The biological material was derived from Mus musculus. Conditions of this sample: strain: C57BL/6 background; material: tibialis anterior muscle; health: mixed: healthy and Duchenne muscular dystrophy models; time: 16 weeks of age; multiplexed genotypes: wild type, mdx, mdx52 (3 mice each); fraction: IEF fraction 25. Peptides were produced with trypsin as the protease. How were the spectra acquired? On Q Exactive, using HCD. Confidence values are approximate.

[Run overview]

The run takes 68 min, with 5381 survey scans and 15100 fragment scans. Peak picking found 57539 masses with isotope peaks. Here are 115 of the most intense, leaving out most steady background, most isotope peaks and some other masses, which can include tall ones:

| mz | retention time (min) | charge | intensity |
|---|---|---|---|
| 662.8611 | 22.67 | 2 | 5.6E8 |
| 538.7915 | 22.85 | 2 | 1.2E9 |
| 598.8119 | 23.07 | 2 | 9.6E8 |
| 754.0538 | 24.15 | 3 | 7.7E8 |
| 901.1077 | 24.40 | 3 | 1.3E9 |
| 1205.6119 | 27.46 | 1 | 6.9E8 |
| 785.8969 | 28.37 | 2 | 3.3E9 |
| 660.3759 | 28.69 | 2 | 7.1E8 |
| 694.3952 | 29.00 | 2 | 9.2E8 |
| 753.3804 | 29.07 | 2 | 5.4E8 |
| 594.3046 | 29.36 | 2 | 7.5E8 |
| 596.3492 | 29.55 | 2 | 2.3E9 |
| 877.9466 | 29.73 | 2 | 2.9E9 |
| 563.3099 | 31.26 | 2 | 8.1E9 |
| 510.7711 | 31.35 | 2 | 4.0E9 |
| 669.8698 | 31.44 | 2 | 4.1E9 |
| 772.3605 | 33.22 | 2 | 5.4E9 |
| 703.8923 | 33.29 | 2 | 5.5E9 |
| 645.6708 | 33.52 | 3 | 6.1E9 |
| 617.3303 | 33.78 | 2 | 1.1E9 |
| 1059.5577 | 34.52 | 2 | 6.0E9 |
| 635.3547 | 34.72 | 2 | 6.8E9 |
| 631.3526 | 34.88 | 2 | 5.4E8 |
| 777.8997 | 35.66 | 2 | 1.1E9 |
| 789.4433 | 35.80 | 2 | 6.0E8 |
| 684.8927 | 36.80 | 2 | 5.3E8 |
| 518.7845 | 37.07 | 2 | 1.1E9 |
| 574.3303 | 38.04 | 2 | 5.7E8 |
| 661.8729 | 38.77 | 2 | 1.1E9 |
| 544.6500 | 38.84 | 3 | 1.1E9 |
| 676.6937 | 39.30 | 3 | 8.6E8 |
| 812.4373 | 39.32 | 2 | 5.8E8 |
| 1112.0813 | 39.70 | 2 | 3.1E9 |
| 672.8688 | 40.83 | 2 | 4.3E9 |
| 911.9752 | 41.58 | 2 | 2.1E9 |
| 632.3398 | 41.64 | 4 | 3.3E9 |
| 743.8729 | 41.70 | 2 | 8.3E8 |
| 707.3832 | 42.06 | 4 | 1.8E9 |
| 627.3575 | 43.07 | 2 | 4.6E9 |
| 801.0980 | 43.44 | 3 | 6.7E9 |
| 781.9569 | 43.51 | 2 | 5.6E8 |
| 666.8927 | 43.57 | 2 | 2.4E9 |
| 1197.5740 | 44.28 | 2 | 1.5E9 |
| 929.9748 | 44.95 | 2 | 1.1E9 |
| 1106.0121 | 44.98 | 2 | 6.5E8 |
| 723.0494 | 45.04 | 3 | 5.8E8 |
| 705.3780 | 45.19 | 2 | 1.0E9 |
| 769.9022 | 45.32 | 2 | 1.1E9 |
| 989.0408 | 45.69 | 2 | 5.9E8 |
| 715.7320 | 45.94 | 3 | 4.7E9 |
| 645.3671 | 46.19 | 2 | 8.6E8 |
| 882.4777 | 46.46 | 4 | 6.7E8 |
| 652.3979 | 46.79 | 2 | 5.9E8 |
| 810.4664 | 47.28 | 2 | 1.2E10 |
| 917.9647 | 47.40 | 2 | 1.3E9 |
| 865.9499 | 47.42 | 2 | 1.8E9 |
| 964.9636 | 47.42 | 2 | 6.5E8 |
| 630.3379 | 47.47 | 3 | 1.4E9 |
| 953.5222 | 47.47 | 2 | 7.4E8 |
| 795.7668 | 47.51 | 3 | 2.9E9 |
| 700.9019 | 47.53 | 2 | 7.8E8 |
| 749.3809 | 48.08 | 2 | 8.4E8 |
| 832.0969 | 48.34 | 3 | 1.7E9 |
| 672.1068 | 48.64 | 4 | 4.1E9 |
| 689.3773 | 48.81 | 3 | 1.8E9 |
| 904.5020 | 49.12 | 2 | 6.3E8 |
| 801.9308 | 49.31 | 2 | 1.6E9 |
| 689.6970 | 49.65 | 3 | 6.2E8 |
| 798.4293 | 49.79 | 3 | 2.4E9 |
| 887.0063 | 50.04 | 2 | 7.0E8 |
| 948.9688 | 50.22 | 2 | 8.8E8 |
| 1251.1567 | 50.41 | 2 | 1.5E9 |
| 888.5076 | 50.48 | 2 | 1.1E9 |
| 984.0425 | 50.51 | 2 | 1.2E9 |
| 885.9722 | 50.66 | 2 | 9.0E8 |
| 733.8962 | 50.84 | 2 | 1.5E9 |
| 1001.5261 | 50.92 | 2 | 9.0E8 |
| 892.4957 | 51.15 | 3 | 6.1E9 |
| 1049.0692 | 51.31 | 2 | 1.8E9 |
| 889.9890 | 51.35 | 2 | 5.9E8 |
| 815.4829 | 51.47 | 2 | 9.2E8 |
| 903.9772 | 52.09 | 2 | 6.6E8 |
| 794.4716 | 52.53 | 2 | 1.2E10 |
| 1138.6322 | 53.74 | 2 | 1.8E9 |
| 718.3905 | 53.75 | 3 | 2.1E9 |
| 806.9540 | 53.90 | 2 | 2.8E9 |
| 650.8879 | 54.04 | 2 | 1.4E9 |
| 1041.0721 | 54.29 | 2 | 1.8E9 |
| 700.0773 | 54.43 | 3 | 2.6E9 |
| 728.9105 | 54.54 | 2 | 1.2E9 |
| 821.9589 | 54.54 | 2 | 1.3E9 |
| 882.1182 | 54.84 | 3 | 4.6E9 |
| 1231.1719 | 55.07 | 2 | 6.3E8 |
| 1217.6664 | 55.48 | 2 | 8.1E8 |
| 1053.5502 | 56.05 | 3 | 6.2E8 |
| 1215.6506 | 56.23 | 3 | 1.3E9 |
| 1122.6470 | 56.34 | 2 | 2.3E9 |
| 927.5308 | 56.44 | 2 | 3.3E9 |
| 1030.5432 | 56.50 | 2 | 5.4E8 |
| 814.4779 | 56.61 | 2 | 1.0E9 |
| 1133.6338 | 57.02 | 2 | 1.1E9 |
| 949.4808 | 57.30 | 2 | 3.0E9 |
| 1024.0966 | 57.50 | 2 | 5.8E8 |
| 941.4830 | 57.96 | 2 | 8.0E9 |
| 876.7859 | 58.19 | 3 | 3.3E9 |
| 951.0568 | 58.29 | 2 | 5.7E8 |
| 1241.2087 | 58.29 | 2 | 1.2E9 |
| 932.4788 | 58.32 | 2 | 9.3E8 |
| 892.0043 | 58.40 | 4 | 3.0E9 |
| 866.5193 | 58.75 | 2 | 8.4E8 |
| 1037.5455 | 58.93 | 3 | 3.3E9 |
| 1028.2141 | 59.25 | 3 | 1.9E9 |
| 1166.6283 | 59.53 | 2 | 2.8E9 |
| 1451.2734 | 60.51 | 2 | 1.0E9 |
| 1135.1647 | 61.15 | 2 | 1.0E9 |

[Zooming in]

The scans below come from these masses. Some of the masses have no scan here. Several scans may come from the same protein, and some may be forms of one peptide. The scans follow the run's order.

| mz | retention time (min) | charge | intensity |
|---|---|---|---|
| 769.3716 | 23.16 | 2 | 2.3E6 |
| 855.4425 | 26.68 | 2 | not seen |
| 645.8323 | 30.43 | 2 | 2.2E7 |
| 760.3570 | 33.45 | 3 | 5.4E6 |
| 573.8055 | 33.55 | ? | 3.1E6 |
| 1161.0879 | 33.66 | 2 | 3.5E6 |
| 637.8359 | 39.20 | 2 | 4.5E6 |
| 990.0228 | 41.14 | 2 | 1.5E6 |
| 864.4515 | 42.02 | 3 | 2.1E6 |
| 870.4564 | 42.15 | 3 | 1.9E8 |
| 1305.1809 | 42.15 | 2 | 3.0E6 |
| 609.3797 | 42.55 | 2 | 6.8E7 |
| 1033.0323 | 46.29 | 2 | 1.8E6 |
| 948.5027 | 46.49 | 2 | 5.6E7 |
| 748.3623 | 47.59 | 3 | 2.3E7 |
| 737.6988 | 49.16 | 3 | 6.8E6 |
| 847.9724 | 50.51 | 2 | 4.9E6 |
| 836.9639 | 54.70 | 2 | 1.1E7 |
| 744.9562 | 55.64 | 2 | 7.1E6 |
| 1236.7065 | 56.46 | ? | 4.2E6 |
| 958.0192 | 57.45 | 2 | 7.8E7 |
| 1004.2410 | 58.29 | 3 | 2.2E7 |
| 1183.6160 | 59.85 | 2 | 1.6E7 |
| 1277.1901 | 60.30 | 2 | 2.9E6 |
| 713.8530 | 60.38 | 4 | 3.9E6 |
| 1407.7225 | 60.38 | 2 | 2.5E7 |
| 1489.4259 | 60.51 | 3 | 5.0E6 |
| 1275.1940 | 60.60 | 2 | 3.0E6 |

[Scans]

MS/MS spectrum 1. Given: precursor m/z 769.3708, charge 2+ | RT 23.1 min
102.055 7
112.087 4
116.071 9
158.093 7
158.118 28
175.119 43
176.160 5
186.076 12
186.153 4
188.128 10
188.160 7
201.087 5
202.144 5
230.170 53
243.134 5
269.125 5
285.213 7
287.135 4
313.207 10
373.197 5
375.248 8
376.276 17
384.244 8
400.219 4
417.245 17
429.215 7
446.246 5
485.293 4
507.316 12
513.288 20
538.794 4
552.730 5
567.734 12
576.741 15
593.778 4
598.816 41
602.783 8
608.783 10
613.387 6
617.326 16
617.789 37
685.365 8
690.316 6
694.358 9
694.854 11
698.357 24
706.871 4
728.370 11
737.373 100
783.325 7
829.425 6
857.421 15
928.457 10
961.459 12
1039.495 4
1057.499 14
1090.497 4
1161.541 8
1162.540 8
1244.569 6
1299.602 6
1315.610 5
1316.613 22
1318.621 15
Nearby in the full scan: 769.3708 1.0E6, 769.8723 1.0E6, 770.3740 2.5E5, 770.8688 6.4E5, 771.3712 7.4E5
Assigned peaks:
y(1): 175.119
y(3): 417.245
y(5): 617.326
y(8): 961.459
y(9): 1090.497
y(10): 1161.541
y(1)-NH3: 158.093
y(2)-NH3: 287.135
y(3)-NH3: 400.219
b(2)-CH4SO: 384.244
b(3)-CH4SO: 513.288
b(6)-CH4SO: 857.421
b(7)-CH4SO: 928.457
b(8)-CH4SO: 1057.499
parent-CH4SO^2: 737.373
imm. E: 102.055
imm. R-NH3: 112.087
cleaved tag: 230.170
y(10) isotope: 1162.540
Best match: (+229.16)-M(+15.99)AESQEAELER
Confidence: almost certain
From: A-kinase anchor protein 9 (Akap9, Q70FJ1)

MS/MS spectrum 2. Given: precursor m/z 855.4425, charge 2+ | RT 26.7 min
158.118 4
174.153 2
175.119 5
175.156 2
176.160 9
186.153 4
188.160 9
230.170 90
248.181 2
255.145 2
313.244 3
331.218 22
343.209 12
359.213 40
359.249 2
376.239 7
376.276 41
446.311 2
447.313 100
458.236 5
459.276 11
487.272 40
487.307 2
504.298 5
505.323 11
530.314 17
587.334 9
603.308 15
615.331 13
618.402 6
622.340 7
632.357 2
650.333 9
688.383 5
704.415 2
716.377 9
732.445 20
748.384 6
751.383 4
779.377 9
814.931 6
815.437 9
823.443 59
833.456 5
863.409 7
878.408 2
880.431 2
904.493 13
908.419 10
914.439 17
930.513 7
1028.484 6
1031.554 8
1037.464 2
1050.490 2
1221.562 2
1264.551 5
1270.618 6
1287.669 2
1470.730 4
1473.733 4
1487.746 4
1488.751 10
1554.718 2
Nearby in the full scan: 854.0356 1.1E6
Assigned peaks:
y(1): 376.276
y(2): 505.323
y(3): 618.402
y(4): 732.445
b(1): 359.213
b(2): 487.272
b(3): 615.331
b(4): 716.377
b(5): 863.409
y(1)-NH3: 359.249
y(2)-H2O: 487.307
y(6)-CH4SO: 930.513
y(7)-CH4SO: 1031.554
y(8)-H2O^2: 603.308
y(9)-CH4SO: 1287.669
b(6)-CH4SO: 914.439
b(7)-CH4SO: 1028.484
b(9)-CH4SO: 1270.618
a(1): 331.218
a(2): 459.276
a(3): 587.334
a(4): 688.383
parent-CH4SO^2: 823.443
cleaved tag: 230.170
Best match: (+229.16)-EQQTM(+15.99)DNLEK(+229.16)
Confidence: almost certain
From: Tripartite motif-containing 55 (Trim55, G3X8Y1)

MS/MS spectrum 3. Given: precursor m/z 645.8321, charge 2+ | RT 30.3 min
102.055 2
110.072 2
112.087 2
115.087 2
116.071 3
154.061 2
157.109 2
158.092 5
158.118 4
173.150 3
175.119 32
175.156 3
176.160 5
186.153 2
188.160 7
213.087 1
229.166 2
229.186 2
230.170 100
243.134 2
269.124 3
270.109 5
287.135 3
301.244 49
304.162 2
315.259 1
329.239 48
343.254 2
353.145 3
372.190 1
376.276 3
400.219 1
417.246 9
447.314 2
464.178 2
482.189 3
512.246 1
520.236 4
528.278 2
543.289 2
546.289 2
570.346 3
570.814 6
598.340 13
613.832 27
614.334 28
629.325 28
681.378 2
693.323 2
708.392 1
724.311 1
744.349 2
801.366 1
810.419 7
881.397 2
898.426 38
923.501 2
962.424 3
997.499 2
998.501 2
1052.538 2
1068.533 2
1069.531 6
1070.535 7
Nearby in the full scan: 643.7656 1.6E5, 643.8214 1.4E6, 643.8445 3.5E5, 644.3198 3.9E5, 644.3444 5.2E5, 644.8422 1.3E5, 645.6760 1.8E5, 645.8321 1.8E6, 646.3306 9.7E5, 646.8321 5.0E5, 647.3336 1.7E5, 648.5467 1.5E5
Assigned peaks:
y(1): 175.119
y(2): 304.162
y(3): 417.246
y(4): 546.289
y(5): 693.323
y(8): 962.424
b(1): 329.239
b(4): 598.340
y(1)-H2O: 157.109
y(1)-NH3: 158.092
y(2)-NH3: 287.135
y(3)-NH3: 400.219
y(4)-H2O: 528.278
y(5)-CH4SO: 629.325
y(6)-CH4SO: 744.349
y(8)-CH4SO: 898.426
b(5)-CH4SO: 681.378
b(6)-CH4SO: 810.419
b(7)-CH4SO: 923.501
a(1): 301.244
a(4): 570.346
parent-CH4SO^2: 613.832
int(PGD): 270.109
imm. E: 102.055
imm. R-NH3: 112.087
cleaved tag: 230.170
parent-CH4SO^2 isotope: 614.334
Best match: (+229.16)-VPGDM(+15.99)EIER
Confidence: almost certain
From: Cytoglobin (Cygb, Q9CX80)

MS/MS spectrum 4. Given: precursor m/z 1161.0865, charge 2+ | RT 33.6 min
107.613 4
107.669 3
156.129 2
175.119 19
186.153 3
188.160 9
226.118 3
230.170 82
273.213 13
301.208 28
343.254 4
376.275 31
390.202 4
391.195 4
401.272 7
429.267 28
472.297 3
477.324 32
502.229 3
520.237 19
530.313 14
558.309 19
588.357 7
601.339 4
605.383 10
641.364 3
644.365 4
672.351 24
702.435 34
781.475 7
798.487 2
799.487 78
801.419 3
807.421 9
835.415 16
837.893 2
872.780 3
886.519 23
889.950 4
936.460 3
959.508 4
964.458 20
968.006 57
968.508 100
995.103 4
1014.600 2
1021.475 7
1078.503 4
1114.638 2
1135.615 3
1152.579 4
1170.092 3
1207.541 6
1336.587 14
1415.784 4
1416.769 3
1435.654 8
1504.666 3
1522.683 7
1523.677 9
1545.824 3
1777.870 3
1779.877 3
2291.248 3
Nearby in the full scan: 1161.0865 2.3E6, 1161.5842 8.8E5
Assigned peaks:
y(1): 376.275
y(2): 477.324
y(3): 605.383
y(4): 702.435
y(5): 799.487
y(6): 886.519
y(8): 1114.638
b(1): 301.208
b(2): 429.267
b(3): 558.309
b(4): 672.351
b(5): 835.415
b(6): 964.458
b(7): 1021.475
b(8): 1078.503
b(9): 1207.541
b(10): 1336.587
b(11): 1435.654
b(12): 1522.683
y(3)-NH3: 588.357
y(5)-H2O: 781.475
b(12)-H2O: 1504.666
a(1): 273.213
a(2): 401.272
a(3): 530.313
a(5): 807.421
a(6): 936.460
parent-NH3^2: 1152.579
int(PQ): 226.118
cleaved tag: 230.170
b(12) isotope: 1523.677
Best match: (+229.16)-AQENYEGGEEVSPPQTK(+229.16)
Confidence: almost certain
From: Ubiquitin carboxyl-terminal hydrolase 9X (Usp9x, P70398)

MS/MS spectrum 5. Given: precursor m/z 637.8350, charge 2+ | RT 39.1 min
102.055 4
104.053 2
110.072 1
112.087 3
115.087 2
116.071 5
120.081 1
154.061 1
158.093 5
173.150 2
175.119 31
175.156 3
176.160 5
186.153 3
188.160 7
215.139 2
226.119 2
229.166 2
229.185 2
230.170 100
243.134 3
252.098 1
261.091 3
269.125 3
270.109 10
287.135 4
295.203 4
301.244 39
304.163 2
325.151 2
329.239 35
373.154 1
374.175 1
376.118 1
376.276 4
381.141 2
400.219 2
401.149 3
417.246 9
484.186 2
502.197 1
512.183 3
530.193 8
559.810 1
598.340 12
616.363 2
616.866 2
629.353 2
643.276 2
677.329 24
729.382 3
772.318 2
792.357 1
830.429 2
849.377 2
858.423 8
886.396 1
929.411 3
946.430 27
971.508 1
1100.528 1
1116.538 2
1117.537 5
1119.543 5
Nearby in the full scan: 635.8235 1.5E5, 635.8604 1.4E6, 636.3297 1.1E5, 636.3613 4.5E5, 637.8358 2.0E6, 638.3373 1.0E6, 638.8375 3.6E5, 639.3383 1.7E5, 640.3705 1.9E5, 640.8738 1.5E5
Compared with scan 3, this peptide measures about 15.99 Da lighter. Shared peaks include that scan's b(1), b(4), y(1), y(2) and y(3). Moved by the same mass: that scan's y(5) to 677.329, y(8) to 946.430.
Assigned peaks:
y(1): 175.119
y(2): 304.163
y(3): 417.246
y(5): 677.329
y(6): 792.357
y(7): 849.377
y(8): 946.430
b(1): 329.239
b(4): 598.340
b(5): 729.382
b(6): 858.423
b(7): 971.508
y(1)-NH3: 158.093
y(2)-NH3: 287.135
y(3)-NH3: 400.219
y(8)-NH3: 929.411
a(1): 301.244
a(6): 830.429
int(EI-CO): 215.139
int(EI): 243.134
int(ME): 261.091
int(PGD): 270.109
int(MEI): 374.175
int(DME): 376.118
int(PGDM): 401.149
int(PGDME): 530.193
int(PGDMEI): 643.276
imm. E: 102.055
imm. M: 104.053
imm. R-NH3: 112.087
cleaved tag: 230.170
Best match: (+229.16)-VPGDMEIER
Confidence: almost certain
From: Cytoglobin (Cygb, Q9CX80)

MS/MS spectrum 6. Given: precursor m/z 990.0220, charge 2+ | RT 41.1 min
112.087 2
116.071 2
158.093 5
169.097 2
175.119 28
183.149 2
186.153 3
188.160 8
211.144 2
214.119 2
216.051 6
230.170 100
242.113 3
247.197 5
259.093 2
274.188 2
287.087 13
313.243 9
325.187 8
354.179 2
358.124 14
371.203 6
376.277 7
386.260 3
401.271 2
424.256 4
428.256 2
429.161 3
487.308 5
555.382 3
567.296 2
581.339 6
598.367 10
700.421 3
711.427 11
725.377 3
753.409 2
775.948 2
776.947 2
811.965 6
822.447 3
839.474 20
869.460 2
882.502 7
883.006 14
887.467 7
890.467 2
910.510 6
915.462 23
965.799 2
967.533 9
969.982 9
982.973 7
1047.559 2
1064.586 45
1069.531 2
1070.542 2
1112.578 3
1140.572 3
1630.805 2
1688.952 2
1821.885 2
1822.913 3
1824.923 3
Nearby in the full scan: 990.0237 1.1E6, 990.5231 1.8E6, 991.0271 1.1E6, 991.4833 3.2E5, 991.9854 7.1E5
Assigned peaks:
y(1): 175.119
y(2): 274.188
y(5): 598.367
y(8): 839.474
y(9): 910.510
y(10): 967.533
y(11): 1064.586
b(6): 915.462
b(8): 1069.531
b(9): 1140.572
y(1)-NH3: 158.093
y(3)-NH3: 371.203
y(5)-NH3: 581.339
y(8)-NH3: 822.447
y(11)-NH3: 1047.559
a(6): 887.467
a(9): 1112.578
int(AAA): 214.119
int(PGS): 242.113
int(PLN): 325.187
int(PLNV): 424.256
imm. R-NH3: 112.087
cleaved tag: 230.170
b(8) isotope: 1070.542
Best match: (+229.16)-DAAAEK(+100.02)PGAPGSPLNVR
Confidence: about even
From: Myomesin-3 (Myom3, A2ABU4), if the peptide is right

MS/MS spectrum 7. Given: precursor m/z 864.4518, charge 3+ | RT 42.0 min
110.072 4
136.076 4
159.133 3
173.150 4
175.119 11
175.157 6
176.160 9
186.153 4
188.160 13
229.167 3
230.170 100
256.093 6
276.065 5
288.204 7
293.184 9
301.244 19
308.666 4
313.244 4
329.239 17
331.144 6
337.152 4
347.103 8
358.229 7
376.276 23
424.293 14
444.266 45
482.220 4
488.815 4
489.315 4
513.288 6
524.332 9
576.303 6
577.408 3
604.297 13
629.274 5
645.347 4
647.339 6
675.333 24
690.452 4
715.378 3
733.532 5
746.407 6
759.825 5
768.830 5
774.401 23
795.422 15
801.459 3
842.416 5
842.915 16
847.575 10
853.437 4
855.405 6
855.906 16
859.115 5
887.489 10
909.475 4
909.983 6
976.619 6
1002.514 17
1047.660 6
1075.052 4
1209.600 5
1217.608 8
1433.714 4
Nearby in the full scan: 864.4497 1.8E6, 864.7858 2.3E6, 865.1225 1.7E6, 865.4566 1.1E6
Assigned peaks:
y(1): 376.276
y(2): 733.532
y(3): 847.575
y(3)^2: 424.293
y(4): 976.619
y(4)^2: 488.815
y(5): 1047.660
y(5)^2: 524.332
y(10)^2: 795.422
y(12)^2: 909.475
b(1): 329.239
b(2): 444.266
b(3): 604.297
b(4): 675.333
b(5): 774.401
b(6): 887.489
b(7): 1002.514
a(1): 301.244
a(3): 576.303
a(4): 647.339
a(5): 746.407
int(DC(+57.02)): 276.065
int(C(+57.02)AV): 331.144
int(DC(+57.02)A): 347.103
cleaved tag: 230.170
y(4)^2 isotope: 489.315
y(12)^2 isotope: 909.983
Best match: (+229.16)-VDC(+57.02)AVLDC(+57.02)ED(-18.01)GVAENK(+229.16)K(+229.16)
Confidence: more likely than not
Other candidates: (+229.16)-VDC(+57.02)AVLDC(+57.02)E(-18.01)DGVAENK(+229.16)K(+229.16) - less likely
The peaks do not settle the modification site.
From: Citramalyl-CoA lyase, mitochondrial (Clybl, Q8R4N0)

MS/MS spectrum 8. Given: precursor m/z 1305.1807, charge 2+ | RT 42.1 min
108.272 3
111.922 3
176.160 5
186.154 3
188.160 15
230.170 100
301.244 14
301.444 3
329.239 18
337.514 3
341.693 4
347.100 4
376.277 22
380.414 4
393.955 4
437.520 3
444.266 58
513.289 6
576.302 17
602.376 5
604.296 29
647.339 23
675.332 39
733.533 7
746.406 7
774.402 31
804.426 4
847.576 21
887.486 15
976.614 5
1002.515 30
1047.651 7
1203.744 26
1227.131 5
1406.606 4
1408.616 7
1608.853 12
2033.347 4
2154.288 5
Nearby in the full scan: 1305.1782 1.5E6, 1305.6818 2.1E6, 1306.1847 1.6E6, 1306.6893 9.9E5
Assigned peaks:
y(1): 376.277
y(2): 733.533
y(3): 847.576
y(4): 976.614
y(5): 1047.651
y(7): 1203.744
y(10)^2: 804.426
b(1): 329.239
b(2): 444.266
b(3): 604.296
b(4): 675.332
b(5): 774.402
b(6): 887.486
b(7): 1002.515
b(10): 1406.606
a(1): 301.244
a(3): 576.302
a(4): 647.339
a(5): 746.406
int(DC(+57.02)A): 347.100
cleaved tag: 230.170
Best match: (+229.16)-VDC(+57.02)AVLDC(+57.02)EDGVAENK(+229.16)K(+229.16)
Confidence: almost certain
From: Citramalyl-CoA lyase, mitochondrial (Clybl, Q8R4N0)

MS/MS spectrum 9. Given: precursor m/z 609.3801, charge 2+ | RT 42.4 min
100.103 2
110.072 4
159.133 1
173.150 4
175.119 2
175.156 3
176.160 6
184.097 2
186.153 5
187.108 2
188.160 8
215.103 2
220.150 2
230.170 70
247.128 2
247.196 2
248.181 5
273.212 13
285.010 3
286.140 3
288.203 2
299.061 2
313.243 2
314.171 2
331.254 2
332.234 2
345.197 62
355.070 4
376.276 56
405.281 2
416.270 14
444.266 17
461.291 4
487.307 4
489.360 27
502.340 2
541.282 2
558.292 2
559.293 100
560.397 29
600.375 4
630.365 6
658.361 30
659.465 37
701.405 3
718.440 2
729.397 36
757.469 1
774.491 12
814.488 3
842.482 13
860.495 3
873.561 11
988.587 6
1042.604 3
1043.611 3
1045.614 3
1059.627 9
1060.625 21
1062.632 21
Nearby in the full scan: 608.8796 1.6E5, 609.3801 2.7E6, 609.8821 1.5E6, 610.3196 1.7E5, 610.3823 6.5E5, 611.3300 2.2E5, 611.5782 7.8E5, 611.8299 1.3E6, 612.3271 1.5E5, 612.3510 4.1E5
Assigned peaks:
y(1): 376.276
y(2): 489.360
y(3): 560.397
y(4): 659.465
y(5): 774.491
y(6): 873.561
b(1): 345.197
b(2): 444.266
b(3): 559.293
b(4): 658.361
b(5): 729.397
b(6): 842.482
y(5)-NH3: 757.469
b(3)-H2O: 541.282
a(2): 416.270
a(4): 630.365
a(5): 701.405
a(6): 814.488
parent-H2O^2: 600.375
int(VD-CO): 187.108
int(VD): 215.103
int(DVA): 286.140
int(VDV): 314.171
cleaved tag: 230.170
Best match: (+229.16)-DVDVALK(+229.16)
Confidence: almost certain
From: Talin-2 (Tln2, Q71LX4)

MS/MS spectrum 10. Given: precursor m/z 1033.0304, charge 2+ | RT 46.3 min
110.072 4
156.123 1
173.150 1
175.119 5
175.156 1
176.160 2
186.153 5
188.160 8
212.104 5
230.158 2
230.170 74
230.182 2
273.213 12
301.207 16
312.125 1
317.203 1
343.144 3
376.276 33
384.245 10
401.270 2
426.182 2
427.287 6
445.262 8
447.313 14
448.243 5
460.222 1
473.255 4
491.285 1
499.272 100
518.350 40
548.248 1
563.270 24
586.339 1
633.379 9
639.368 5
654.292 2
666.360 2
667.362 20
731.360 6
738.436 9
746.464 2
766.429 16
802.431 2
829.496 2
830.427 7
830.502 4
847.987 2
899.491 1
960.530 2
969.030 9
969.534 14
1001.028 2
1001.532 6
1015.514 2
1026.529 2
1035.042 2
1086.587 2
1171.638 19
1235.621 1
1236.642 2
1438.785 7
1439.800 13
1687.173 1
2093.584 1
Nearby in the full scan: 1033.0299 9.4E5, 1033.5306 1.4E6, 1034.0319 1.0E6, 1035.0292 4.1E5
Assigned peaks:
y(1): 376.276
y(2): 447.313
y(3): 518.350
y(4): 633.379
y(5): 746.464
b(1): 301.207
b(2): 448.243
b(3): 563.270
b(5): 731.360
b(6): 830.427
y(9)-CH4SO: 1171.638
y(12)-CH4SO: 1438.785
b(2)-CH4SO: 384.245
b(3)-CH4SO: 499.272
b(5)-CH4SO: 667.362
b(6)-CH4SO: 766.429
a(1): 273.213
a(6): 802.431
parent-CH4SO^2: 1001.028
cleaved tag: 230.170
Best match: (+229.16)-AM(+15.99)DPAVPNM(+15.99)MIDAAK(+229.16)
Confidence: about even
Other candidates: (+229.16)-AM(+15.99)DPAVPNMM(+15.99)IDAAK(+229.16) - about even
The peaks do not settle the modification site.
From: Protein diaphanous homolog 1 (Diaph1, O08808)

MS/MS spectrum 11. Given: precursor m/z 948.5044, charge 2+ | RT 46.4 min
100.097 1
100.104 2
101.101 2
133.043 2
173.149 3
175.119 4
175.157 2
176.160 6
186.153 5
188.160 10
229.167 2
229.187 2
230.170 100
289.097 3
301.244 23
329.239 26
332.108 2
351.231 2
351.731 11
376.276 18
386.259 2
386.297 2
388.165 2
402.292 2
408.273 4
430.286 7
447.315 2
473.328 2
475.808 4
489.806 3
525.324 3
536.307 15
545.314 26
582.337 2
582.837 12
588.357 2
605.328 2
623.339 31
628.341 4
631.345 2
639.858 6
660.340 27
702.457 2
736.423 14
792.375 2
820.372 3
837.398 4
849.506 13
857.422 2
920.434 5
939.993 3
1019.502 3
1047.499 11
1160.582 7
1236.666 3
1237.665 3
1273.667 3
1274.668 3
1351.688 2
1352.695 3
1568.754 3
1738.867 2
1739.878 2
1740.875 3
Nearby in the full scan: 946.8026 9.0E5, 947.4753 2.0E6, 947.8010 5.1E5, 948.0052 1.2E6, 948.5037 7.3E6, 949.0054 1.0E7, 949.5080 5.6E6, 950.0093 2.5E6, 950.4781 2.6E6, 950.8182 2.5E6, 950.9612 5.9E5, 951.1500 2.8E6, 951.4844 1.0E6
Assigned peaks:
y(1): 376.276
y(2): 536.307
y(3): 623.339
y(4): 736.423
y(5): 849.506
y(8): 1236.666
y(9): 1351.688
b(1): 329.239
b(2): 430.286
b(3): 545.314
b(4): 660.340
b(5): 820.372
b(7): 1047.499
b(8): 1160.582
b(9): 1273.667
y(3)-H2O: 605.328
a(1): 301.244
a(2): 402.292
a(5): 792.375
a(7): 1019.502
parent-NH3^2: 939.993
int(C(+57.02)Q): 289.097
int(TDD): 332.108
int(C(+57.02)QV): 388.165
imm. C(cam): 133.043
cleaved tag: 230.170
y(8) isotope: 1237.665
b(9) isotope: 1274.668
Best match: (+229.16)-VTDDC(+57.02)QVLLSC(+57.02)K(+229.16)
Confidence: almost certain
From: Myomesin-3 (Myom3, A2ABU4)

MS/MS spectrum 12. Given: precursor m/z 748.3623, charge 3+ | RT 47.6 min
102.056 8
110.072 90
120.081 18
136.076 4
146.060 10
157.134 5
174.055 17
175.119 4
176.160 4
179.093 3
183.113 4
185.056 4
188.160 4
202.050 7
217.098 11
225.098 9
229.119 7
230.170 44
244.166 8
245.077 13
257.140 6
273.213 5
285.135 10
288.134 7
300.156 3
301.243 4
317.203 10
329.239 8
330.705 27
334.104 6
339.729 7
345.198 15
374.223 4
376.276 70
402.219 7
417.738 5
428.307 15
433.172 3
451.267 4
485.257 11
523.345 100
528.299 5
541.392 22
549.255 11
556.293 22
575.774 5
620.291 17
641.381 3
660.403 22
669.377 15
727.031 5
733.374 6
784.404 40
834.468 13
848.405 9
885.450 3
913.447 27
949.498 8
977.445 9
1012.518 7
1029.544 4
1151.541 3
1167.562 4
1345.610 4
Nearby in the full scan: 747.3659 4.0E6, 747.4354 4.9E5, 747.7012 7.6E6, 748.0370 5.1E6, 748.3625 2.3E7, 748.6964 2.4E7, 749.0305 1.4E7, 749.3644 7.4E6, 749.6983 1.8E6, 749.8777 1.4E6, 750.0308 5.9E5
Assigned peaks:
y(1): 376.276
y(2): 523.345
y(3): 660.403
y(3)^2: 330.705
y(4)^2: 374.223
y(5): 834.468
y(5)^2: 417.738
y(6): 949.498
y(7): 1167.562
b(1): 345.198
b(2): 402.219
b(3): 549.255
b(4): 620.291
b(5): 733.374
b(6): 848.405
b(7): 977.445
y(7)-NH3^2: 575.774
b(3)-CH4SO: 485.257
b(4)-CH4SO: 556.293
b(5)-CH4SO: 669.377
b(6)-CH4SO: 784.404
b(7)-CH4SO: 913.447
b(8)-CH4SO: 1012.518
b(10)-CH4SO: 1345.610
a(1): 317.203
parent-CH4SO^3: 727.031
int(SH): 225.098
int(LD): 229.119
int(DE): 245.077
int(HF-CO): 257.140
int(HF): 285.135
int(ALD): 300.156
int(W(+31.99)D): 334.104
int(VW(+31.99)D): 433.172
imm. E: 102.056
imm. H: 110.072
imm. F: 120.081
cleaved tag: 230.170
Best match: (+229.16)-DGM(+15.99)ALDEVW(+31.99)DSSHFK(+229.16)
Confidence: highly likely
From: Obscurin-like protein 1 (Obsl1, D3YYU8)

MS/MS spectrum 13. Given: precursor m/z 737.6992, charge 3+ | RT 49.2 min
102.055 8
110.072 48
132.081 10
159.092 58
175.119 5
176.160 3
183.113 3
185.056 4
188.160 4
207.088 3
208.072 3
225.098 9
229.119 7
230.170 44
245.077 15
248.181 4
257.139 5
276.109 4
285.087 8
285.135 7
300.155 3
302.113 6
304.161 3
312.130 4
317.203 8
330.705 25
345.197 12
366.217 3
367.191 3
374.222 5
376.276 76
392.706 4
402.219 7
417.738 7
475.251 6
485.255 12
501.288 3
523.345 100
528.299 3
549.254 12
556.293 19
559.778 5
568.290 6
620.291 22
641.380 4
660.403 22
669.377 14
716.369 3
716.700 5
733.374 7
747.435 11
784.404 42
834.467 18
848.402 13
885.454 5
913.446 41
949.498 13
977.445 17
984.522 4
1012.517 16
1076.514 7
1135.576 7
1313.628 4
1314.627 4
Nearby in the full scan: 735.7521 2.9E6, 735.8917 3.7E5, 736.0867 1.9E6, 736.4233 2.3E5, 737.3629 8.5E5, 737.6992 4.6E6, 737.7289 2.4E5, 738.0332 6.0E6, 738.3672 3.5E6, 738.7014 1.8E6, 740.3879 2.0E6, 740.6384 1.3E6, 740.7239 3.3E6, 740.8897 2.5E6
Relative to scan 12, the neutral mass is about 31.99 Da lighter. Recurring here: scan 12's y(1), y(2), y(3), y(3)^2, y(4)^2, y(5), y(5)^2 and y(6). Moved by the same mass: that scan's y(7) to 1135.576.
Assigned peaks:
y(1): 376.276
y(2): 523.345
y(3): 660.403
y(3)^2: 330.705
y(4): 747.435
y(4)^2: 374.222
y(5): 834.467
y(5)^2: 417.738
y(6): 949.498
y(6)^2: 475.251
y(7): 1135.576
y(7)^2: 568.290
b(1): 345.197
b(2): 402.219
b(3): 549.254
b(4): 620.291
b(5): 733.374
b(6): 848.402
b(7): 977.445
b(8): 1076.514
y(7)-NH3^2: 559.778
b(3)-CH4SO: 485.255
b(4)-CH4SO: 556.293
b(5)-CH4SO: 669.377
b(6)-CH4SO: 784.404
b(7)-CH4SO: 913.446
b(8)-CH4SO: 1012.517
b(10)-CH4SO: 1313.628
a(1): 317.203
parent-CH4SO^3: 716.369
int(SH-H2O): 207.088
int(SH): 225.098
int(LD): 229.119
int(DE): 245.077
int(HF-CO): 257.139
int(HF): 285.135
int(ALD): 300.155
int(WD): 302.113
int(SSH): 312.130
imm. E: 102.055
imm. H: 110.072
imm. W: 159.092
cleaved tag: 230.170
parent-CH4SO^3 isotope: 716.700
b(10)-CH4SO isotope: 1314.627
Best match: (+229.16)-DGM(+15.99)ALDEVWDSSHFK(+229.16)
Confidence: almost certain
From: Obscurin-like protein 1 (Obsl1, D3YYU8)

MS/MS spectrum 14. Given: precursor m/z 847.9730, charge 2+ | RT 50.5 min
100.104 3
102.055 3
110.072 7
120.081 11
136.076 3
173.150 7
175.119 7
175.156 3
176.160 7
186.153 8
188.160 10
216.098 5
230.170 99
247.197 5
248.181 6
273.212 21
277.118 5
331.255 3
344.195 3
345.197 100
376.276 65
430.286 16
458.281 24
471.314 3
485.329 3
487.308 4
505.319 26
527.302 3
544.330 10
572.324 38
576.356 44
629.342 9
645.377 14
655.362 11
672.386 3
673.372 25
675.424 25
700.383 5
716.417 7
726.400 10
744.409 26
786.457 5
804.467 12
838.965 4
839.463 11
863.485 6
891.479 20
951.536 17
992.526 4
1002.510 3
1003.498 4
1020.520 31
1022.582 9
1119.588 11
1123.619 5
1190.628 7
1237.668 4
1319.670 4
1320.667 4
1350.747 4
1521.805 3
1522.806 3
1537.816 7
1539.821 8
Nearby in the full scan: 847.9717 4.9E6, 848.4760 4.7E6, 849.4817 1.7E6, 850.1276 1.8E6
Assigned peaks:
y(1): 376.276
y(2): 505.319
y(6): 1022.582
y(8): 1237.668
y(9): 1350.747
b(1): 345.197
b(2): 458.281
b(4): 673.372
b(8): 1190.628
b(9): 1319.670
y(2)-H2O: 487.308
b(4)-H2O: 655.362
a(2): 430.286
a(4): 645.377
parent-H2O^2: 838.965
parent-NH3^2: 839.463
imm. E: 102.055
imm. F: 120.081
cleaved tag: 230.170
b(9) isotope: 1320.667
Best match: (+229.16)-DLQSEFQLEK(+229.16)
Confidence: about even
From: Kinesin-like protein KIF17 (Kif17, Q99PW8), if the peptide is right

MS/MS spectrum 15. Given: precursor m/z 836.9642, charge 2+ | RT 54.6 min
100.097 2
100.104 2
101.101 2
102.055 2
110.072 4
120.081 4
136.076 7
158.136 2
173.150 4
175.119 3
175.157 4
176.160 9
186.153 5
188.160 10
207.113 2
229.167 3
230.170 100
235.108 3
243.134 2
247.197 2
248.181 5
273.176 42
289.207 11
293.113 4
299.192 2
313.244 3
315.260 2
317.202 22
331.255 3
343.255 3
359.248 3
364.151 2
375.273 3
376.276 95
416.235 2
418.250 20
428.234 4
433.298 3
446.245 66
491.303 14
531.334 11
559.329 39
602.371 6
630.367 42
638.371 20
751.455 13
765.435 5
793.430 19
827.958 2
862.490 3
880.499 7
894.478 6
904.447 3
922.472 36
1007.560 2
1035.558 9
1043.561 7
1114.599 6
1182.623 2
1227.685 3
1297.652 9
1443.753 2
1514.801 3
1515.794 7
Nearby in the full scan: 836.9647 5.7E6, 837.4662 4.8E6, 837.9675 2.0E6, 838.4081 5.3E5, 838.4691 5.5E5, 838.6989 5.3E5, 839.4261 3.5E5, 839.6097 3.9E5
Assigned peaks:
y(1): 376.276
y(2): 491.303
y(3): 638.371
y(4): 751.455
y(5): 880.499
y(6): 1043.561
y(7): 1114.599
y(8): 1227.685
b(1): 317.202
b(2): 446.245
b(3): 559.329
b(4): 630.367
b(5): 793.430
b(6): 922.472
b(7): 1035.558
b(8): 1182.623
b(9): 1297.652
y(1)-NH3: 359.248
y(5)-H2O: 862.490
b(2)-H2O: 428.234
a(1): 289.207
a(2): 418.250
a(3): 531.334
a(4): 602.371
a(5): 765.435
a(6): 894.478
a(7): 1007.560
parent-H2O^2: 827.958
int(AY-CO): 207.113
int(AY): 235.108
int(EL): 243.134
int(YE): 293.113
int(AYE): 364.151
imm. E: 102.055
imm. F: 120.081
imm. Y: 136.076
cleaved tag: 230.170
Best match: (+229.16)-SELAYEIFDK(+229.16)
Confidence: almost certain
From: Myomesin 2 (Myom2, Q14BI5)

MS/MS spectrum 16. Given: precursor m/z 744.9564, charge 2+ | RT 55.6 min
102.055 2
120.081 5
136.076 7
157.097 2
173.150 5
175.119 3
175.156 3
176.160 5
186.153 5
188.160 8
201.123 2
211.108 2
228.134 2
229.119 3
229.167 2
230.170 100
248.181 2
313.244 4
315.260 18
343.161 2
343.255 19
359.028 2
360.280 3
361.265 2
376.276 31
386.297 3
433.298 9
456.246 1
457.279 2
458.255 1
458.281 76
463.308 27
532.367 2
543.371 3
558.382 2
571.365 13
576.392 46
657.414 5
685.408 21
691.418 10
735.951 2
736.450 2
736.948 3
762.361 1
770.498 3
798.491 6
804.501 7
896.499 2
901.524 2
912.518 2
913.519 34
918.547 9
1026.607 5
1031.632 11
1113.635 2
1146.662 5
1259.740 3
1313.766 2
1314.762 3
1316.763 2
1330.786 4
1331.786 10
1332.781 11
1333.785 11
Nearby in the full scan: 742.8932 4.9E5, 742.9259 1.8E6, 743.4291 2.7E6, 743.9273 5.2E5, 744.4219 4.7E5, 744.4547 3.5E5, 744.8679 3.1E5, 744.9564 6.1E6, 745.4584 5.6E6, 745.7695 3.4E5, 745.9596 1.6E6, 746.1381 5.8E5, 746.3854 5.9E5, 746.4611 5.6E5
Assigned peaks:
y(1): 376.276
y(2): 463.308
y(3): 576.392
y(4): 691.418
y(5): 804.501
y(6): 918.547
y(7): 1031.632
y(8): 1146.662
b(1): 343.255
b(2): 458.281
b(3): 571.365
b(4): 685.408
b(5): 798.491
b(6): 913.519
b(7): 1026.607
b(8): 1113.635
y(3)-H2O: 558.382
y(6)-NH3: 901.524
b(6)-NH3: 896.499
a(1): 315.260
a(3): 543.371
a(4): 657.414
a(5): 770.498
parent-H2O^2: 735.951
int(LS): 201.123
int(LN): 228.134
int(DL): 229.119
int(DLN): 343.161
int(DLNL): 456.246
cleaved tag: 230.170
parent-H2O^2 isotope: 736.450
parent-H2O^2 2nd isotope: 736.948
Best match: (+229.16)-LDLNLDLSK(+229.16)
Confidence: almost certain
From: NADH:ubiquinone oxidoreductase core subunit V3 (Ndufv3, Q3U422)

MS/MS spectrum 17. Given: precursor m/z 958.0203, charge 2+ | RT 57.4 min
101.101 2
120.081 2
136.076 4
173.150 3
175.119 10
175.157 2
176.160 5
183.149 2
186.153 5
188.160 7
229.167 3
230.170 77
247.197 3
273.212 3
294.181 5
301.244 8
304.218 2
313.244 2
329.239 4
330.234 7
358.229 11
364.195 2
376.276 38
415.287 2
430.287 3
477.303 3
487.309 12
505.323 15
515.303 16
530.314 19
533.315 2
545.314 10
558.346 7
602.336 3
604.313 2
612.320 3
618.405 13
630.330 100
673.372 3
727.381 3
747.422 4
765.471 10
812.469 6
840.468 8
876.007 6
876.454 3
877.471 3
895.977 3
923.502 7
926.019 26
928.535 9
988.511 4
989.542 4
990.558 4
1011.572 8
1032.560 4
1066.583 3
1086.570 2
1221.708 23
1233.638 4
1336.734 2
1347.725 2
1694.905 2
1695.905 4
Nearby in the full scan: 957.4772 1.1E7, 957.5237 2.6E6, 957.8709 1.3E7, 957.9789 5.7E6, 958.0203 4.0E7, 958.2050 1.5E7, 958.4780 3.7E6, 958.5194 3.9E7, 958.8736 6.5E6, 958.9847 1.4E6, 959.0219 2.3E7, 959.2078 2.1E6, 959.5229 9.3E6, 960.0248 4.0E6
Assigned peaks:
y(1): 376.276
y(2): 505.323
y(3): 618.405
y(4): 765.471
y(5): 928.535
b(2): 515.303
b(3): 630.330
b(4): 727.381
b(5): 840.468
y(6)-CH4SO: 1011.572
y(8)-CH4SO: 1221.708
y(9)-CH4SO: 1336.734
b(3)-H2O: 612.320
b(6)-CH4SO: 923.502
b(7)-CH4SO: 1086.570
b(8)-CH4SO: 1233.638
a(2): 487.309
a(3): 602.336
a(5): 812.469
parent-CH4SO^2: 926.019
imm. F: 120.081
imm. Y: 136.076
cleaved tag: 230.170
Best match: (+229.16)-GK(+100.02)DPLM(+15.99)YFIEK(+229.16)
Confidence: highly likely
From: Myomesin 2 (Myom2, Q14BI5)

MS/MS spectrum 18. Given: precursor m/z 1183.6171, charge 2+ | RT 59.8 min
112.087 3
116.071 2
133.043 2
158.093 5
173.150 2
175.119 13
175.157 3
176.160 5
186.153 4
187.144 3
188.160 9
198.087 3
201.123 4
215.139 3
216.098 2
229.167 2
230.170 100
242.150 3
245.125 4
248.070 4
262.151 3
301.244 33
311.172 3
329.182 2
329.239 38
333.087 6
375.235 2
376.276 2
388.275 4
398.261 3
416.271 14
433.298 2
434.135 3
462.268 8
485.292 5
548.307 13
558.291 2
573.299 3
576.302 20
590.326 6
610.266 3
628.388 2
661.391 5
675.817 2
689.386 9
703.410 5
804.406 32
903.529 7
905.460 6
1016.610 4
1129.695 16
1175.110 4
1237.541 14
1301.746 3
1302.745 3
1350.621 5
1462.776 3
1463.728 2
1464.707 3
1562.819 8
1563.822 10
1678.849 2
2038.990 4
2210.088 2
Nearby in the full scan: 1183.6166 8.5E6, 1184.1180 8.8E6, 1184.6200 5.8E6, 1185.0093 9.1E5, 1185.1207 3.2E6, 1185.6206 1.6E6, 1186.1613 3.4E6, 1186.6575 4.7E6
Assigned peaks:
y(1): 175.119
y(2): 262.151
y(3): 375.235
y(4): 462.268
y(5): 590.326
y(6): 703.410
y(8): 903.529
y(9): 1016.610
y(10): 1129.695
y(12): 1301.746
y(14): 1562.819
b(1): 329.239
b(2): 416.271
b(3): 576.302
b(4): 689.386
b(5): 804.406
b(6): 905.460
b(9): 1237.541
b(10): 1350.621
y(1)-NH3: 158.093
y(2)-NH3: 245.125
y(5)-NH3: 573.299
b(2)-H2O: 398.261
b(3)-H2O: 558.291
a(1): 301.244
a(2): 388.275
a(3): 548.307
a(4): 661.391
parent-NH3^2: 1175.110
int(TL-CO): 187.144
int(QS-H2O): 198.087
int(VT): 201.123
int(TL): 215.139
int(QS): 216.098
int(LQ): 242.150
int(SC(+57.02)): 248.070
int(LQS-H2O): 311.172
int(LQS): 329.182
int(C(+57.02)GD): 333.087
int(DTC(+57.02)G): 434.135
imm. R-NH3: 112.087
imm. C(cam): 133.043
cleaved tag: 230.170
y(12) isotope: 1302.745
y(14) isotope: 1563.822
Best match: (+229.16)-VSC(+57.02)LDTC(+57.02)GDLLVTLQSLSR
Confidence: almost certain
From: BOS complex subunit NOMO1 (Nomo1, Q6GQT9)

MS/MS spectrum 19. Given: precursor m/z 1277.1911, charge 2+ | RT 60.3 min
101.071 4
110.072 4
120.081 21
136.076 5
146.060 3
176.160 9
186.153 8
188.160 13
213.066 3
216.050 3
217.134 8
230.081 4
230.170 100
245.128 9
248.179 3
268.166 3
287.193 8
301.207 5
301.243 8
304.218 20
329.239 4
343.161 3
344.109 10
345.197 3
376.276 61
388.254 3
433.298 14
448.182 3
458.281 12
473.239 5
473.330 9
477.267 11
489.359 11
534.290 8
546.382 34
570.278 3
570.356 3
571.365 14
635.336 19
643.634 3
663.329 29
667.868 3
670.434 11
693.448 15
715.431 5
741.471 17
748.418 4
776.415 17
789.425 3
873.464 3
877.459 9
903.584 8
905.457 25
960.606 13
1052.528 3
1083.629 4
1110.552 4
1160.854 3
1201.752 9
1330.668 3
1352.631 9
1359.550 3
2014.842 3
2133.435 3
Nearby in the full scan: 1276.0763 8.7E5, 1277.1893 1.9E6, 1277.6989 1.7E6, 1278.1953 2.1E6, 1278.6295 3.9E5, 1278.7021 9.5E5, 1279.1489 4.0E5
Assigned peaks:
y(1): 376.276
y(2): 489.359
y(3): 546.382
y(4): 693.448
y(6): 903.584
y(7): 960.606
y(9): 1201.752
b(1): 287.193
b(2): 477.267
b(3): 534.290
b(4): 663.329
b(5): 776.415
b(6): 905.457
b(7): 1052.528
b(11): 1352.631
a(4): 635.336
a(5): 748.418
a(6): 877.459
int(GPL): 268.166
imm. Q: 101.071
imm. F: 120.081
cleaved tag: 230.170
Best match: (+229.16)-GW(+3.99)GELEFGAGDLQGPLFGLK(+229.16)
Confidence: highly likely
From: DnaJ homolog subfamily C member 11 (Dnajc11, Q5U458)

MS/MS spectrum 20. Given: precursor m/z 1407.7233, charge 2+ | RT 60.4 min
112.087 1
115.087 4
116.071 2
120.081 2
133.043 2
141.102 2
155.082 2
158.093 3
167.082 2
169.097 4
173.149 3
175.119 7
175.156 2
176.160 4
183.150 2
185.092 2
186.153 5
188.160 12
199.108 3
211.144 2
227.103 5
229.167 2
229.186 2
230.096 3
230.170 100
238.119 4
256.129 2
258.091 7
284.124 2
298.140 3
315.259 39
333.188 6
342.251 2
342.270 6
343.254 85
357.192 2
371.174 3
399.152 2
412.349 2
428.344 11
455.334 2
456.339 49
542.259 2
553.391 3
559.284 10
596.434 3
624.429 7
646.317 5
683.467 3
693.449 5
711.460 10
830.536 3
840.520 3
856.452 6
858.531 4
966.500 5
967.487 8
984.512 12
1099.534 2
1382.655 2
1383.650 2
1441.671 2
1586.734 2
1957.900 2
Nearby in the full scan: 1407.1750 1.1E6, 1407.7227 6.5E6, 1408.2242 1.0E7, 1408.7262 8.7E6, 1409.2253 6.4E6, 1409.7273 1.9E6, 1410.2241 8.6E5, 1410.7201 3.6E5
Assigned peaks:
y(1): 175.119
y(3): 333.188
y(5): 559.284
y(6): 646.317
y(8): 856.452
y(9): 984.512
y(10): 1099.534
y(13): 1382.655
y(15): 1586.734
b(1): 343.254
b(2): 456.339
b(3): 553.391
b(4): 624.429
b(5): 711.460
b(6): 858.531
y(1)-NH3: 158.093
y(5)-NH3: 542.259
y(9)-H2O: 966.500
y(9)-NH3: 967.487
b(5)-H2O: 693.449
b(6)-H2O: 840.520
a(1): 315.259
a(2): 428.344
a(4): 596.434
a(5): 683.467
a(6): 830.536
int(PA-CO): 141.102
int(GP): 155.082
int(SP-H2O): 167.082
int(PA): 169.097
int(LP-CO): 183.150
int(SP): 185.092
int(PE-CO): 199.108
int(LP): 211.144
int(PE): 227.103
int(PC(+57.02)-CO): 230.096
int(PAS-H2O): 238.119
int(PAS): 256.129
int(PC(+57.02)): 258.091
int(PGE): 284.124
int(PEA): 298.140
int(PC(+57.02)I): 371.174
int(PGED): 399.152
imm. R-NH3: 112.087
imm. F: 120.081
imm. C(cam): 133.043
cleaved tag: 230.170
y(13) isotope: 1383.650
Best match: (+229.16)-LLPASFPC(+57.02)IFGPGEDQPLSPEASR
Confidence: almost certain
From: 5-oxoprolinase (Oplah, Q8K010)

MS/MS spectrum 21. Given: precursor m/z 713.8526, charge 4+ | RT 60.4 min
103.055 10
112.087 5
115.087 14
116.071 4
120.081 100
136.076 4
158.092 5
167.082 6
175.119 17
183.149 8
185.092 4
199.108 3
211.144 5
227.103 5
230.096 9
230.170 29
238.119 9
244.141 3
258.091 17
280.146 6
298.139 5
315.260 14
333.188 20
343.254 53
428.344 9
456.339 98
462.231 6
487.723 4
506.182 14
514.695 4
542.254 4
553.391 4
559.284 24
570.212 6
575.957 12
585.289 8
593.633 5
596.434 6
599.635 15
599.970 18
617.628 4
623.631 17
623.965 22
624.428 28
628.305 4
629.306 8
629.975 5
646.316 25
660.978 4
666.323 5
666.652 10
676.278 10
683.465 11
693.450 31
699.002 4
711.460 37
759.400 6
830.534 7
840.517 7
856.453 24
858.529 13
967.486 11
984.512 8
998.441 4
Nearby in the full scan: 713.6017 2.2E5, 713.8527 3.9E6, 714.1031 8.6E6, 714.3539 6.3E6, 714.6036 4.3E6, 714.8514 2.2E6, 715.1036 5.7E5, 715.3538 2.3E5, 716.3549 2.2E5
Relative to scan 20, this peptide measures about 37.95 Da heavier. The peaks in common include scan 20's b(5), b(6), y(1), y(3), y(5), y(6), y(8) and y(9).
Assigned peaks:
y(1): 175.119
y(3): 333.188
y(4): 462.231
y(5): 559.284
y(5)^2: 280.146
y(6): 646.316
y(7): 759.400
y(8): 856.453
y(9): 984.512
b(1): 343.254
b(2): 456.339
b(3): 553.391
b(4): 624.428
b(5): 711.460
b(6): 858.529
y(1)-NH3: 158.092
y(2)-H2O: 244.141
y(5)-NH3: 542.254
y(6)-H2O: 628.305
y(9)-NH3: 967.486
b(5)-H2O: 693.450
b(6)-H2O: 840.517
a(1): 315.260
a(2): 428.344
a(4): 596.434
a(5): 683.465
a(6): 830.534
int(SP-H2O): 167.082
int(LP-CO): 183.149
int(SP): 185.092
int(PE-CO): 199.108
int(LP): 211.144
int(PE): 227.103
int(PC(+57.02)-CO): 230.096
int(PC(+57.02)): 258.091
int(PEA): 298.139
imm. R-NH3: 112.087
imm. F: 120.081
cleaved tag: 230.170
Best match: (+229.16)-LLPASFPC(+57.02)IFGPGEDQPLSPEASR plus a potassium ion in place of a proton (+37.956 Da), site not determined
Confidence: highly likely
From: 5-oxoprolinase (Oplah, Q8K010)

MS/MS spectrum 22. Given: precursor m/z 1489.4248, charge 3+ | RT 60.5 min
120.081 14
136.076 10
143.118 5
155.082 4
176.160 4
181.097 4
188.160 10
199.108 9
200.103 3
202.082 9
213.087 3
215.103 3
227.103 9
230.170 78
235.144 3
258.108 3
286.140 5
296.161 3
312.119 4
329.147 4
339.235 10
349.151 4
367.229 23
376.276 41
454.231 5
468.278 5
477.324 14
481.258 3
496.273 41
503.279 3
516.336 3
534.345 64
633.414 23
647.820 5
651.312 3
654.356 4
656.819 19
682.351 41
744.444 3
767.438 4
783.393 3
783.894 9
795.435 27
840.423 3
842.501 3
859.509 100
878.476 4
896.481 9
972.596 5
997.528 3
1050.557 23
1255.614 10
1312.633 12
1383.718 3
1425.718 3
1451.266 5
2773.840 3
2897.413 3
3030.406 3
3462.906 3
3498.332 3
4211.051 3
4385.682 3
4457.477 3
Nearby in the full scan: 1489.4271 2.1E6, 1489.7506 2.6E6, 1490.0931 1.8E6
Assigned peaks:
y(1): 376.276
y(2): 477.324
y(3): 534.345
y(4): 633.414
y(6): 859.509
y(7): 972.596
b(1): 367.229
b(2): 496.273
b(3): 682.351
b(4): 795.435
b(5): 896.481
b(6): 997.528
b(8): 1255.614
b(9): 1312.633
b(9)^2: 656.819
b(10): 1425.718
y(3)-H2O: 516.336
y(5)-H2O: 744.444
b(5)-H2O: 878.476
b(9)-H2O^2: 647.820
b(12)-H2O^2: 783.393
a(1): 339.235
a(2): 468.278
a(3): 654.356
a(4): 767.438
int(PE-CO): 199.108
int(AQ): 200.103
int(SN): 202.082
int(DV): 215.103
int(PE): 227.103
int(QE): 258.108
int(LGD): 286.140
int(AQE): 329.147
int(SNF): 349.151
imm. F: 120.081
imm. Y: 136.076
cleaved tag: 230.170
b(12)-H2O^2 isotope: 783.894
Best match: (+229.16)-HEWITTEEGIGTVGISNFAQEALGDVVYC(+57.02)SLPEVGTK(+229.16) selected as M+1
Confidence: about even
Other candidates: (+229.16)-HEWITTEEGIGTVGISN(+0.98)FAQEALGDVVYC(+57.02)SLPEVGTK(+229.16) - less likely; (+229.16)-HEWITTEEGIGTVGISNFAQ(+0.98)EALGDVVYC(+57.02)SLPEVGTK(+229.16) - less likely
Either deamidation, or the instrument picked a heavier isotope.
From: Glycine cleavage system H protein, mitochondrial (Gcsh, Q91WK5)

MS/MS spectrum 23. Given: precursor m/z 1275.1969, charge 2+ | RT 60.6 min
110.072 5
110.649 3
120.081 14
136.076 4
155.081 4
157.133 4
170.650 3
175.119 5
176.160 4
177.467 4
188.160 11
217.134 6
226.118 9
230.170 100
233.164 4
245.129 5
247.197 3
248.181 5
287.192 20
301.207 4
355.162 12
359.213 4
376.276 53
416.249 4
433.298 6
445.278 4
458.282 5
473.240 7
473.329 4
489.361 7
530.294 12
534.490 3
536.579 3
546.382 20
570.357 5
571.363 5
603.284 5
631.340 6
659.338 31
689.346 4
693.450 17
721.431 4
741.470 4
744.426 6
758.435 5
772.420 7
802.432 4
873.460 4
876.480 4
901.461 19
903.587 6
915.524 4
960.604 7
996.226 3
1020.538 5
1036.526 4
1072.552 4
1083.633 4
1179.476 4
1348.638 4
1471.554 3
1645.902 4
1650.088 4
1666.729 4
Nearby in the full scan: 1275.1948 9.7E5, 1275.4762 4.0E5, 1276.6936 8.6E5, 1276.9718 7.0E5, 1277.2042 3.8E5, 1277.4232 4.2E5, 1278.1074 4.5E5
Compared with scan 19, this peptide measures about 3.99 Da lighter. The peaks in common include that scan's b(1), y(1), y(2), y(3), y(4), y(6) and y(7). Shifted by that mass: that scan's b(3) to 530.294, b(4) to 659.338, b(5) to 772.420, b(6) to 901.461, b(11) to 1348.638.
Assigned peaks:
y(1): 376.276
y(2): 489.361
y(3): 546.382
y(4): 693.450
y(6): 903.587
y(7): 960.604
b(1): 287.192
b(3): 530.294
b(4): 659.338
b(5): 772.420
b(6): 901.461
b(11): 1348.638
a(2): 445.278
a(4): 631.340
a(5): 744.426
int(GP): 155.081
imm. F: 120.081
cleaved tag: 230.170
Best match: (+229.16)-GWGELEFGAGDLQGPLFGLK(+229.16)
Confidence: almost certain
From: DnaJ homolog subfamily C member 11 (Dnajc11, Q5U458)

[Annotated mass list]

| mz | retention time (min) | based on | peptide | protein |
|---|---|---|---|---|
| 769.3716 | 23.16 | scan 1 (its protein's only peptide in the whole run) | (+229.16)-M(+15.99)AESQEAELER | Akap9 (rests on one peptide) |
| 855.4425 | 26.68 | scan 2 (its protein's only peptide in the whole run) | (+229.16)-EQQTM(+15.99)DNLEK(+229.16) | Trim55 (rests on one peptide) |
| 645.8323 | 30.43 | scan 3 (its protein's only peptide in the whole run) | (+229.16)-VPGDM(+15.99)EIER | Cygb (rests on one peptide) |
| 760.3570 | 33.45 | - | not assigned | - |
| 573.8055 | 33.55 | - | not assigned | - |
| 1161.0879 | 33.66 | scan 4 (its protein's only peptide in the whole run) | (+229.16)-AQENYEGGEEVSPPQTK(+229.16) | Usp9x (rests on one peptide) |
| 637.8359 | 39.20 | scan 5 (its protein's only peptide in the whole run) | (+229.16)-VPGDMEIER | Cygb (rests on one peptide) |
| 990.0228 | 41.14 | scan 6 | (+229.16)-DAAAEK(+100.02)PGAPGSPLNVR (only a guess) | Myom3, if the peptide is right |
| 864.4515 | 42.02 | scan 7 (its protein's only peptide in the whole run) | (+229.16)-VDC(+57.02)AVLDC(+57.02)ED(-18.01)GVAENK(+229.16)K(+229.16) (site uncertain) | Clybl (rests on one peptide) |
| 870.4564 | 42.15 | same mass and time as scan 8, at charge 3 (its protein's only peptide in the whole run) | (+229.16)-VDC(+57.02)AVLDC(+57.02)EDGVAENK(+229.16)K(+229.16) | Clybl (rests on one peptide) |
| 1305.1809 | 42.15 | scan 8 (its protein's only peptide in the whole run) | (+229.16)-VDC(+57.02)AVLDC(+57.02)EDGVAENK(+229.16)K(+229.16) | Clybl (rests on one peptide) |
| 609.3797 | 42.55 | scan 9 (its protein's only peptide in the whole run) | (+229.16)-DVDVALK(+229.16) | Tln2 (rests on one peptide) |
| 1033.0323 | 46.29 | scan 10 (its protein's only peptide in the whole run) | (+229.16)-AM(+15.99)DPAVPNM(+15.99)MIDAAK(+229.16) (site uncertain) | Diaph1 (rests on one peptide) |
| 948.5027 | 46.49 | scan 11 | (+229.16)-VTDDC(+57.02)QVLLSC(+57.02)K(+229.16) | Myom3 |
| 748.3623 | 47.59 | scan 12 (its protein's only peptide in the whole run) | (+229.16)-DGM(+15.99)ALDEVW(+31.99)DSSHFK(+229.16) | Obsl1 (rests on one peptide) |
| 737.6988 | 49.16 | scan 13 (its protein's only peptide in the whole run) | (+229.16)-DGM(+15.99)ALDEVWDSSHFK(+229.16) | Obsl1 (rests on one peptide) |
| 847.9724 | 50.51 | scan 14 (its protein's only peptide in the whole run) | (+229.16)-DLQSEFQLEK(+229.16) (uncertain) | Kif17, if the peptide is right (rests on one peptide) |
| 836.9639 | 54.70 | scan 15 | (+229.16)-SELAYEIFDK(+229.16) | Myom2 |
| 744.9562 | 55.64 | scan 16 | (+229.16)-LDLNLDLSK(+229.16) | Ndufv3 |
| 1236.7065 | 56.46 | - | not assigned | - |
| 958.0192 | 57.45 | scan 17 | (+229.16)-GK(+100.02)DPLM(+15.99)YFIEK(+229.16) | Myom2 |
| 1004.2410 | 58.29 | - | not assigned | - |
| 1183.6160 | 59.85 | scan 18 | (+229.16)-VSC(+57.02)LDTC(+57.02)GDLLVTLQSLSR | Nomo1 |
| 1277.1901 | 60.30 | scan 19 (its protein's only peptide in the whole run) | (+229.16)-GW(+3.99)GELEFGAGDLQGPLFGLK(+229.16) | Dnajc11 (rests on one peptide) |
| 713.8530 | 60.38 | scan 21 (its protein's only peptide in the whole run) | (+229.16)-LLPASFPC(+57.02)IFGPGEDQPLSPEASR + a potassium ion in place of a proton (+37.956 Da) (site open) | Oplah (rests on one peptide) |
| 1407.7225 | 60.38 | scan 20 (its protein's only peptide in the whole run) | (+229.16)-LLPASFPC(+57.02)IFGPGEDQPLSPEASR | Oplah (rests on one peptide) |
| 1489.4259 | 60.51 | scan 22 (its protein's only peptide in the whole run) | (+229.16)-HEWITTEEGIGTVGISNFAQEALGDVVYC(+57.02)SLPEVGTK(+229.16) selected as M+1 (uncertain) | Gcsh (rests on one peptide) |
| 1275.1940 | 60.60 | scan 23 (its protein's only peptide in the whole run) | (+229.16)-GWGELEFGAGDLQGPLFGLK(+229.16) | Dnajc11 (rests on one peptide) |

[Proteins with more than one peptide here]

- Scans 15 and 17: 2 peptides of Myomesin 2 (Myom2, Q14BI5). These scans cover residues 538-548 and 1020-1029 of its 1463 residues.